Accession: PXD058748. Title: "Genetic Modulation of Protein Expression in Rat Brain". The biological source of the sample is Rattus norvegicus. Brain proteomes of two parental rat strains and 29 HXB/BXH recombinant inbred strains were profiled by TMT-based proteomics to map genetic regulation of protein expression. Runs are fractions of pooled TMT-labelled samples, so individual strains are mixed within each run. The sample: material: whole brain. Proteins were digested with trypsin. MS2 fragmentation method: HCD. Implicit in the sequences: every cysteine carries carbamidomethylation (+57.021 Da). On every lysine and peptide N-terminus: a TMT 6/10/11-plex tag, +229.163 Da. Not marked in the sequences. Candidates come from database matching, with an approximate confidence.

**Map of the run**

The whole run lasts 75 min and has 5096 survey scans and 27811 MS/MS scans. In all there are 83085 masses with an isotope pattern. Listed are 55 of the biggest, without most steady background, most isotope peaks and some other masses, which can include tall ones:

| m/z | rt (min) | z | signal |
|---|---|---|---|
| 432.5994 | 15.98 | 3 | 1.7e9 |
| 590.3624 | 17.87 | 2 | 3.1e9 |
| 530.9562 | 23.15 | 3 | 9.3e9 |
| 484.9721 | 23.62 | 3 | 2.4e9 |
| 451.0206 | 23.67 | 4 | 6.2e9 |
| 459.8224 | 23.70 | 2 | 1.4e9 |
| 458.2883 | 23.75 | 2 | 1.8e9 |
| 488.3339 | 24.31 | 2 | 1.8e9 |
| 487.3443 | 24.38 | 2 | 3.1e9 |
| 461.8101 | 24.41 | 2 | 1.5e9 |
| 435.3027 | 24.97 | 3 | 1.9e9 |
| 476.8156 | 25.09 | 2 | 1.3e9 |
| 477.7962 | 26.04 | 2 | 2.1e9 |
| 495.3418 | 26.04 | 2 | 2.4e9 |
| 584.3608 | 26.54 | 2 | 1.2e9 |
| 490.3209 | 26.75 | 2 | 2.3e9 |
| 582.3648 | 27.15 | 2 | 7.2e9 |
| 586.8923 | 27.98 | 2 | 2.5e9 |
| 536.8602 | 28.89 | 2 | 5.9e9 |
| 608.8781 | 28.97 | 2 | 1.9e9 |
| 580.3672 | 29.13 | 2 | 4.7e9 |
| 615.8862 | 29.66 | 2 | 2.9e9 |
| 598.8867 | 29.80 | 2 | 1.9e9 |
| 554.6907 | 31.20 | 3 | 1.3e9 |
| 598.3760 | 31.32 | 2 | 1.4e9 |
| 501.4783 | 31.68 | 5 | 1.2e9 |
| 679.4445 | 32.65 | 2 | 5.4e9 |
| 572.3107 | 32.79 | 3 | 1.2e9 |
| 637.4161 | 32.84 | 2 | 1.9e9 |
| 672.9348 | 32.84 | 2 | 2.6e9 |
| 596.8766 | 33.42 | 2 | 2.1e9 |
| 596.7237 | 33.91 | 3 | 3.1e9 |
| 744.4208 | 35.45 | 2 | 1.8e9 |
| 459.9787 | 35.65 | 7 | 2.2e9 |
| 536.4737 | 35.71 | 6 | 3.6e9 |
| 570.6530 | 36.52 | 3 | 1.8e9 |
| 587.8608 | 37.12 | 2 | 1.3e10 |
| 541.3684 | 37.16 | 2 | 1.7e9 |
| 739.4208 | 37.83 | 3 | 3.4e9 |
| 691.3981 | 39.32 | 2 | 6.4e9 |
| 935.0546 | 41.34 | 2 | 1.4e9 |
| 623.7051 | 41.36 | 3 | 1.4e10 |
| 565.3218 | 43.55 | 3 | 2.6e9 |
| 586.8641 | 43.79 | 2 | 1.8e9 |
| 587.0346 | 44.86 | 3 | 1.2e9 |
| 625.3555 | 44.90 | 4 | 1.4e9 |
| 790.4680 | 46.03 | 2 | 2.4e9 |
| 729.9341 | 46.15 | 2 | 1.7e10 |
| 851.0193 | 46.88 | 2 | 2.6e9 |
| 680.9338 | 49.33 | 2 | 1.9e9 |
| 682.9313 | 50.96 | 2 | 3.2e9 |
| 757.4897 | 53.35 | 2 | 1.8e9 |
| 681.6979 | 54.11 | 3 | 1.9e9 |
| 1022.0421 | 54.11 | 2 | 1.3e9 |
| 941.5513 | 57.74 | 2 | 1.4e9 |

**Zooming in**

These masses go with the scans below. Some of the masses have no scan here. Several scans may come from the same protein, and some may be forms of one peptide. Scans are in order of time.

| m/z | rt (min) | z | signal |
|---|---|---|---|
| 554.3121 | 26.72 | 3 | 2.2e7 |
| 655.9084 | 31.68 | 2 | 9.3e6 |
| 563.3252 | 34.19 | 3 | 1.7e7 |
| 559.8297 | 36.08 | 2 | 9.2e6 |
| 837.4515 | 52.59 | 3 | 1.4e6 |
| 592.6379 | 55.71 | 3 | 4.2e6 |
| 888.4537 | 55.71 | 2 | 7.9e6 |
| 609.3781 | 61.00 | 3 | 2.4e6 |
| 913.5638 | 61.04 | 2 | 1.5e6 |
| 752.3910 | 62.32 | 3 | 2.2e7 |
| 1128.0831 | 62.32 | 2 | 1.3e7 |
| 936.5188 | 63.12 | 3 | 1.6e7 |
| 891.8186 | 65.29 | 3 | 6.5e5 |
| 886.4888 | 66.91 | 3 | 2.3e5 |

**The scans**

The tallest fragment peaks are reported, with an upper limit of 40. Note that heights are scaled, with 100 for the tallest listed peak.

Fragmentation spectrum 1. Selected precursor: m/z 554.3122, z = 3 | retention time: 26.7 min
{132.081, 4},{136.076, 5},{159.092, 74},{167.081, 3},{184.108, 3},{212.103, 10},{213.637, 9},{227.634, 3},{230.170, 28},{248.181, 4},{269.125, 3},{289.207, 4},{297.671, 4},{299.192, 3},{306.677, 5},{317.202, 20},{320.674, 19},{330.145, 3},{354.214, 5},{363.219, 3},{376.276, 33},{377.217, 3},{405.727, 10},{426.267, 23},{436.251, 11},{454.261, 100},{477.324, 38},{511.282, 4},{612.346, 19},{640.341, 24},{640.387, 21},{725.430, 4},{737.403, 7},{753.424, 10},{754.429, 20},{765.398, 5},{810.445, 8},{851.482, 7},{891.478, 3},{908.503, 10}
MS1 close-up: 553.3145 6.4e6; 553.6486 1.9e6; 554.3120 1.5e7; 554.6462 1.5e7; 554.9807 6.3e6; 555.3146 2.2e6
Ion assignments:
376.276  y1 +K
477.324  y2 +T
640.387  y3 +Y
754.429  y4 +N
851.482  y5 +P
908.503  y6 +G
317.202  b1 +S
454.261  b2 +H
227.634  b2^2
640.341  b3 +W
320.674  b3^2
753.424  b4 +L
377.217  b4^2
810.445  b5 +G
405.727  b5^2
737.403  y4-NH3
891.478  y6-NH3
436.251  b2-H2O
289.207  a1
426.267  a2
612.346  a3
725.430  a4
184.108  internal PN-CO
212.103  internal PN
269.125  internal GPN
136.076  immonium Y
159.092  immonium W
230.170  intact tag
Candidate: SHWLGPNYTK, 0.99

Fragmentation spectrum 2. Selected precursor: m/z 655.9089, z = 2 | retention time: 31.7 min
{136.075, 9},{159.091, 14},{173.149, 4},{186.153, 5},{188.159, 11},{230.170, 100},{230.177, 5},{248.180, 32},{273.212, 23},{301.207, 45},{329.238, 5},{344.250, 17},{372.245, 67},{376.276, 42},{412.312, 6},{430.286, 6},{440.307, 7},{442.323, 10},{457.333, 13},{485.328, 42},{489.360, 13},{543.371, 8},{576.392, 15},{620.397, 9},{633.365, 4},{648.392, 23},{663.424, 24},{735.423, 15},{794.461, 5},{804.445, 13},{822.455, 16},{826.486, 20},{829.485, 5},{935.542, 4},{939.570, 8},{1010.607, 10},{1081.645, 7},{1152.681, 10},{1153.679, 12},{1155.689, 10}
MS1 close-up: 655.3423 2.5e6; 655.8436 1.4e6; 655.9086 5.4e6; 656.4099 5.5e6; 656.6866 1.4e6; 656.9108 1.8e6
Ion assignments:
376.276  y1 +K
489.360  y2 +I
576.392  y3 +S
663.424  y4 +S
826.486  y5 +Y
939.570  y6 +L
1010.607  y7 +A
301.207  b1 +A
372.245  b2 +A
485.328  b3 +L
648.392  b4 +Y
735.423  b5 +S
822.455  b6 +S
935.542  b7 +I
804.445  b6-H2O
273.212  a1
344.250  a2
457.333  a3
620.397  a4
794.461  a6
136.075  immonium Y
230.170  intact tag
Candidate: AALYSSIK, 0.99

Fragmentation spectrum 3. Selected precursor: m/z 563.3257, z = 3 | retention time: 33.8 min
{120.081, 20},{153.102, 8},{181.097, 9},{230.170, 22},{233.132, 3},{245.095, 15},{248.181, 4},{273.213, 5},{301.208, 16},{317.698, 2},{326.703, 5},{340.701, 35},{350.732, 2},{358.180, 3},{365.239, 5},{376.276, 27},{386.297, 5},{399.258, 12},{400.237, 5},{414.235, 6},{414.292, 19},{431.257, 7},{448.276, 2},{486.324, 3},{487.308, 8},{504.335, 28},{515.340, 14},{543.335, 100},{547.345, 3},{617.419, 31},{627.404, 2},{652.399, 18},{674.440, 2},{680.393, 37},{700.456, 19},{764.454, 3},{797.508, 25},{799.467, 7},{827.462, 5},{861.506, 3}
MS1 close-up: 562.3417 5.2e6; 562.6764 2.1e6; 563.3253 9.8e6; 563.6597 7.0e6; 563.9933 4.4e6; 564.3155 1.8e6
Ion assignments:
376.276  y1 +K
504.335  y2 +Q
617.419  y3 +L
764.454  y4 +M[Oxidation]
861.506  y5 +P
431.257  y5^2
301.208  b1 +A
414.292  b2 +L
543.335  b3 +E
680.393  b4 +H
340.701  b4^2
827.462  b5 +F
414.235  b5^2
486.324  y2-H2O
487.308  y2-NH3
700.456  y4-CH4SO
797.508  y5-CH4SO
399.258  y5-CH4SO^2
273.213  a1
386.297  a2
515.340  a3
652.399  a4
799.467  a5
245.095  internal PM[Oxidation]
358.180  internal PM[Oxidation]L
120.081  immonium F
230.170  intact tag
Candidate: ALEHFPM[Oxidation]LQK, 0.99

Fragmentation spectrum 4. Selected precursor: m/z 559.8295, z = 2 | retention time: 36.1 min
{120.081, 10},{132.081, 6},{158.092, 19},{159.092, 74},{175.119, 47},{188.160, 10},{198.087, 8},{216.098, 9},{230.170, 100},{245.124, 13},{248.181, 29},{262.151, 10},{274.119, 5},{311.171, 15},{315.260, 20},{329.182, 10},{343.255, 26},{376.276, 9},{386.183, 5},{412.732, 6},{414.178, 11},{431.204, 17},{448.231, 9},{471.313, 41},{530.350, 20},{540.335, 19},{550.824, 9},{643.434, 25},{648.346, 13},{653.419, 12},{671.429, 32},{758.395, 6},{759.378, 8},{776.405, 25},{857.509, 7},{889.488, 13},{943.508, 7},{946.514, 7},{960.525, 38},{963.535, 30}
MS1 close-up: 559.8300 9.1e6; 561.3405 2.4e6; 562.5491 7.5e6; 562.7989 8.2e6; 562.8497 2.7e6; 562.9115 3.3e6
Ion assignments:
175.119  y1 +R
262.151  y2 +S
448.231  y3 +W
648.346  y5 +SI
776.405  y6 +Q
343.255  b1 +I
471.313  b2 +Q
671.429  b4 +SI
857.509  b5 +W
158.092  y1-NH3
245.124  y2-NH3
431.204  y3-NH3
758.395  y6-H2O
759.378  y6-NH3
540.335  b3-H2O
653.419  b4-H2O
315.260  a1
530.350  a3
643.434  a4
550.824  prec-H2O^2
198.087  internal QS-H2O
216.098  internal QS
274.119  internal WS
311.171  internal QSI-H2O
329.182  internal QSI
159.092  immonium W
230.170  intact tag
Candidate: IQSIWSR, 0.75

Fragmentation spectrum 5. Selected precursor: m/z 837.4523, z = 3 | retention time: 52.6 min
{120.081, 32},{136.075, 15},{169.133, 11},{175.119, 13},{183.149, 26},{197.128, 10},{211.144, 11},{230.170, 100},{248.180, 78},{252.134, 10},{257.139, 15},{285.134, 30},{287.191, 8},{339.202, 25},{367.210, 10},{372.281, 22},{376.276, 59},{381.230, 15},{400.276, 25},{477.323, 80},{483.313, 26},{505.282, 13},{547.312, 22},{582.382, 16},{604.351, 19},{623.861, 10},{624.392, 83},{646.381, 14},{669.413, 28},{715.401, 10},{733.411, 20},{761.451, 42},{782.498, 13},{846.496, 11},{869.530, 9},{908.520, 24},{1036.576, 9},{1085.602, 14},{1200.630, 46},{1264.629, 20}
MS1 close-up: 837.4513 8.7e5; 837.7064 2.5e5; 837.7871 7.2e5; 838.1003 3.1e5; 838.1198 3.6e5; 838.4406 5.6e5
Ion assignments:
376.276  y1 +K
477.323  y2 +T
624.392  y3 +F
761.451  y4 +H
381.230  y4^2
908.520  y5 +F
1036.576  y6 +Q
623.861  y8^2 +PL
287.191  b1 +G
400.276  b2 +L
547.312  b3 +M[Oxidation]
646.381  b4 +V
733.411  b5 +S
846.496  b6 +L
1264.629  b10
483.313  b3-CH4SO
582.382  b4-CH4SO
669.413  b5-CH4SO
715.401  b5-H2O
782.498  b6-CH4SO
869.530  b7-CH4SO
1085.602  b9-CH4SO
1200.630  b10-CH4SO
372.281  a2
183.149  internal PL-CO
211.144  internal PL
257.139  internal FH-CO
285.134  internal FH
339.202  internal PLQ
120.081  immonium F
230.170  intact tag
Candidate: GLM[Oxidation]VSLSTDDPLQFHFTK, 0.99

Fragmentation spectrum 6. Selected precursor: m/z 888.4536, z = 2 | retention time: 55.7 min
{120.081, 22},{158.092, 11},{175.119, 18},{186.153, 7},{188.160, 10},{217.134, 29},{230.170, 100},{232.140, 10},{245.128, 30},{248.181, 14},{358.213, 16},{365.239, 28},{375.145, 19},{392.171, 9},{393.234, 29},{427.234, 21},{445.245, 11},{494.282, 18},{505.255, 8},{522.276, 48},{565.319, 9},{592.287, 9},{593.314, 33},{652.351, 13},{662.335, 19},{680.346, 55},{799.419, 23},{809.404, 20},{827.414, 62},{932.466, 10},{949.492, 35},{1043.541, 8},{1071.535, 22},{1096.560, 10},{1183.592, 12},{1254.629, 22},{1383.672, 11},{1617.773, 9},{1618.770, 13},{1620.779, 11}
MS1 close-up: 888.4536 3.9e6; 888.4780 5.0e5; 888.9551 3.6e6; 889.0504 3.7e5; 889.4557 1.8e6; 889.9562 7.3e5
Ion assignments:
175.119  y1 +R
232.140  y2 +G
392.171  y3 +C
505.255  y4 +L
592.287  y5 +S
949.492  y8 +PFL
1096.560  y9 +F
1183.592  y10 +S
1254.629  y11 +A
1383.672  y12 +E
393.234  b1 +Y
522.276  b2 +E
593.314  b3 +A
680.346  b4 +S
827.414  b5 +F
1071.535  b7 +PF
158.092  y1-NH3
375.145  y3-NH3
932.466  y8-NH3
662.335  b4-H2O
809.404  b5-H2O
365.239  a1
494.282  a2
565.319  a3
652.351  a4
799.419  a5
1043.541  a7
217.134  internal FP-CO
245.128  internal FP
358.213  internal PFL
445.245  internal PFLS
120.081  immonium F
230.170  intact tag
Candidate: YEASFPFLSLCGR, 0.99

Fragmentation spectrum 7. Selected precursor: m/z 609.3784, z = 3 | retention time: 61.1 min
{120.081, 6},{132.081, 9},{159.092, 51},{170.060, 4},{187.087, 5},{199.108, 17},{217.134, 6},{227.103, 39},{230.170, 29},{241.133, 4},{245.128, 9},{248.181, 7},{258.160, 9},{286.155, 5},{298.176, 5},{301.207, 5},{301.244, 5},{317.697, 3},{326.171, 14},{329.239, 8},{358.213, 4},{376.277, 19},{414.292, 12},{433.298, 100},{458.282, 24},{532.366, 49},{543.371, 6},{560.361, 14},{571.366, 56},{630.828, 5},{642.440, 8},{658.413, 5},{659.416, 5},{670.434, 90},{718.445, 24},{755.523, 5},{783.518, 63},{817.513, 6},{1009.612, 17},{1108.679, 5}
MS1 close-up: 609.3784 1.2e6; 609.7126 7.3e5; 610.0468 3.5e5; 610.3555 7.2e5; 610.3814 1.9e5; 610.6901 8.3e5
Ion assignments:
376.277  y1 +K
433.298  y2 +G
532.366  y3 +V
718.445  y4 +W
817.513  y5 +V
329.239  b1 +V
458.282  b2 +E
571.366  b3 +L
670.434  b4 +V
783.518  b5 +I
1009.612  b7 +PE
1108.679  b8 +V
301.244  a1
543.371  a3
642.440  a4
755.523  a5
199.108  internal PE-CO
227.103  internal PE
258.160  internal VW-CO
286.155  internal VW
326.171  internal PEV
159.092  immonium W
230.170  intact tag
Candidate: VELVIPEVWVGK, 0.99

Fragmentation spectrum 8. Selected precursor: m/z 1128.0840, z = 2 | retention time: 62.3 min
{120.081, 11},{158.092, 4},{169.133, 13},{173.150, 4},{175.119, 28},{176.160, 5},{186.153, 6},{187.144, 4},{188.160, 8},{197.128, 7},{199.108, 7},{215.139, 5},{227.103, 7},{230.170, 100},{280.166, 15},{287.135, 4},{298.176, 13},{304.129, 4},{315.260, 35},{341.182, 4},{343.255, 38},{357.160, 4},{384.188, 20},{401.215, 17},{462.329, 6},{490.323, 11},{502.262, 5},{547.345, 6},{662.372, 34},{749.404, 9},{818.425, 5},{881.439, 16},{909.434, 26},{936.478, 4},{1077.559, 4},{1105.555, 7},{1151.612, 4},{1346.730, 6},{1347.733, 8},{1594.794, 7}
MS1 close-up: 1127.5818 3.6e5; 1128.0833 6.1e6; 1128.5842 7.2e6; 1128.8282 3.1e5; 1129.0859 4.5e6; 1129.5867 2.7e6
Ion assignments:
175.119  y1 +R
401.215  y3 +PE
502.262  y4 +T
936.478  y8
1346.730  y12
343.255  b1 +L
490.323  b2 +F
547.345  b3 +G
662.372  b4 +D
749.404  b5 +S
909.434  b6 +C
1105.555  b8 +PV
158.092  y1-NH3
287.135  y2-NH3
384.188  y3-NH3
315.260  a1
462.329  a2
881.439  a6
1077.559  a8
169.133  internal PV-CO
187.144  internal TL-CO
197.128  internal PV
199.108  internal TP
215.139  internal TL
227.103  internal PE
280.166  internal PVT-H2O
298.176  internal PVT
357.160  internal CPV
120.081  immonium F
230.170  intact tag
1347.733  y12 13C
Candidate: LFGDSCPVTLSSFLTPER, 0.99

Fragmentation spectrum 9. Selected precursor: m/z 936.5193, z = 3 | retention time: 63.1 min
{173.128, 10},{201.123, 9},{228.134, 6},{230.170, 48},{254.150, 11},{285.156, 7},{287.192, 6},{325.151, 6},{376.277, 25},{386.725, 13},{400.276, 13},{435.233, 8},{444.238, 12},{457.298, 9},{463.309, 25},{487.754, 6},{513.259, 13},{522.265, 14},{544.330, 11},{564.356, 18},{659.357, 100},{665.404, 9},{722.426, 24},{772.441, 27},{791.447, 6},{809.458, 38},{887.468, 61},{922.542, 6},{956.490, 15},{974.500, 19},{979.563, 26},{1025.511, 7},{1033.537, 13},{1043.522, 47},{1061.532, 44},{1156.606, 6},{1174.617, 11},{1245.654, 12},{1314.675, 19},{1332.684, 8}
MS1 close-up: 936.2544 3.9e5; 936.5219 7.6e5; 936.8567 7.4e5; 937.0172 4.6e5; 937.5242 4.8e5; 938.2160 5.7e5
Ion assignments:
376.277  y1 +K
463.309  y2 +S
564.356  y3 +T
665.404  y4 +T
722.426  y5 +G
809.458  y6 +S
922.542  y7 +I
979.563  y8 +G
287.192  b1 +G
400.276  b2 +L
457.298  b3 +G
544.330  b4 +S
659.357  b5 +D
772.441  b6 +L
887.468  b7 +D
974.500  b8 +S
1061.532  b9 +S
1174.617  b10 +L
1245.654  b11 +A
1332.684  b12 +S
791.447  y6-H2O
956.490  b8-H2O
1043.522  b9-H2O
1156.606  b10-H2O
1314.675  b12-H2O
1033.537  a9
173.128  internal SL-CO
201.123  internal SL
228.134  internal NL
285.156  internal GNL
230.170  intact tag
Candidate: GLGSDLDSSLASLVGNLGISGTTSK, 0.99

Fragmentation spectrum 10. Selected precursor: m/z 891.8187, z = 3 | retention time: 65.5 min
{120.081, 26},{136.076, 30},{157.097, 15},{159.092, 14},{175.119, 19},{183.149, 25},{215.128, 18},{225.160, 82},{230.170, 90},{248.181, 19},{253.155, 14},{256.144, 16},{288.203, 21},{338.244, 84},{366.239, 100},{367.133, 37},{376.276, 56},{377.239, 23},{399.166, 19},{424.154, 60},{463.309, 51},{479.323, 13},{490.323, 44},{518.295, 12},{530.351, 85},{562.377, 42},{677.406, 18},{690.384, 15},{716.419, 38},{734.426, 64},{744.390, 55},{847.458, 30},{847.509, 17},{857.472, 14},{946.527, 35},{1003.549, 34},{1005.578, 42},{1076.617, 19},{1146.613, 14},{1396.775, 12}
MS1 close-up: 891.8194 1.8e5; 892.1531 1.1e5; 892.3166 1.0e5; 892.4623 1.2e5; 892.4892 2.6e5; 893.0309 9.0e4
Ion assignments:
175.119  y1 +R
288.203  y2 +L
518.295  y4 +TE
744.390  y6 +PE
857.472  y7 +I
377.239  b1 +F
490.323  b2 +I
716.419  b4 +PE
847.458  b5 +M
946.527  b6 +V
1003.549  b7 +G
1396.775  y12-CH4SO
120.081  immonium F
230.170  intact tag
Candidate: FIPEMVGPILEM[Oxidation]TLIPETELR, 0.99

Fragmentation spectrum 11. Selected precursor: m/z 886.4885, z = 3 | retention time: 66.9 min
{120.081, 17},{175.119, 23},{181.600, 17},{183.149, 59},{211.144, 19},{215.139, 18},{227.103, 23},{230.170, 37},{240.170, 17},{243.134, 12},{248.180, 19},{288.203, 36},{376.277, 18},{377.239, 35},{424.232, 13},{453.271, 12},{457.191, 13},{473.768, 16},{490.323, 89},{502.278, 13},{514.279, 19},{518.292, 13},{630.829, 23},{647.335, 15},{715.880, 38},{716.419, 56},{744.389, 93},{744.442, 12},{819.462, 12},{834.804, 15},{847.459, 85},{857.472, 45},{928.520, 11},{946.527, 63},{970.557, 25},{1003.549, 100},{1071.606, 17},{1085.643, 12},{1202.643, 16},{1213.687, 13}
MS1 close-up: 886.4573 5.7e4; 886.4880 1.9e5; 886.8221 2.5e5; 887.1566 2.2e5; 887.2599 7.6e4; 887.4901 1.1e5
Relative to scan 10, the neutral mass is about 15.99 Da lighter. Recurring here: that scan's b5, b6, b7, y1, y2, y4, y6 and y7.
Ion assignments:
175.119  y1 +R
288.203  y2 +L
518.292  y4 +TE
647.335  y5 +E
744.389  y6 +P
857.472  y7 +I
970.557  y8 +L
1071.606  y9 +T
1202.643  y10 +M
377.239  b1 +F
490.323  b2 +I
716.419  b4 +PE
847.459  b5 +M
946.527  b6 +V
1003.549  b7 +G
1213.687  b9 +PI
928.520  b6-H2O
819.462  a5
183.149  internal IP-CO
211.144  internal IP
215.139  internal TL
227.103  internal PE
243.134  internal LE
453.271  internal PILE
457.191  internal PETE
120.081  immonium F
230.170  intact tag
Candidate: FIPEMVGPILEMTLIPETELR, 0.99

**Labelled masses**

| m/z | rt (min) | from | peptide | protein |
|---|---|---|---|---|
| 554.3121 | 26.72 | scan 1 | SHWLGPNYTK | Ampd2 |
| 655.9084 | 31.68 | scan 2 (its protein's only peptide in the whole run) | AALYSSIK | Psd (rests on one peptide) |
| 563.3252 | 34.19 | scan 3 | ALEHFPM[Oxidation]LQK | Gpd2 |
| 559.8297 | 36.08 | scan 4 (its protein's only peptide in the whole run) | IQSIWSR (uncertain) | Hdac5, if the peptide is right (rests on one peptide) |
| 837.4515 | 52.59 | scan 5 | GLM[Oxidation]VSLSTDDPLQFHFTK | Ampd2 |
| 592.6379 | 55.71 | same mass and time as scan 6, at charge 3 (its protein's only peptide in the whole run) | YEASFPFLSLCGR | UPF0598 protein C8orf82 homolog (Q642A4) (rests on one peptide) |
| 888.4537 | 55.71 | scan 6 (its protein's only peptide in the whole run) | YEASFPFLSLCGR | UPF0598 protein C8orf82 homolog (Q642A4) (rests on one peptide) |
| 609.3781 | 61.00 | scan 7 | VELVIPEVWVGK | Man2c1 |
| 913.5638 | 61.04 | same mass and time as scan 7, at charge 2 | VELVIPEVWVGK | Man2c1 |
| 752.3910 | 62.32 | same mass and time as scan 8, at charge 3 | LFGDSCPVTLSSFLTPER | Man2c1 |
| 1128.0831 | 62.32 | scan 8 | LFGDSCPVTLSSFLTPER | Man2c1 |
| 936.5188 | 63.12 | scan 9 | GLGSDLDSSLASLVGNLGISGTTSK | Snap91 |
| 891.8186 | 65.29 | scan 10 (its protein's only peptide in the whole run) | FIPEMVGPILEM[Oxidation]TLIPETELR | Dock1 (rests on one peptide) |
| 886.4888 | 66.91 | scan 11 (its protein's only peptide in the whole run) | FIPEMVGPILEMTLIPETELR | Dock1 (rests on one peptide) |

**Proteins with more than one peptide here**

- Scans 1 and 5: 2 peptides of AMP deaminase 2 (Ampd2, Q02356). These scans cover residues 702-719 and 759-768 of its 824 residues.
- Scans 7 and 8: 2 peptides of Alpha-mannosidase 2C1 (Man2c1, P21139). These scans cover residues 35-52 and 83-94 of its 1040 residues.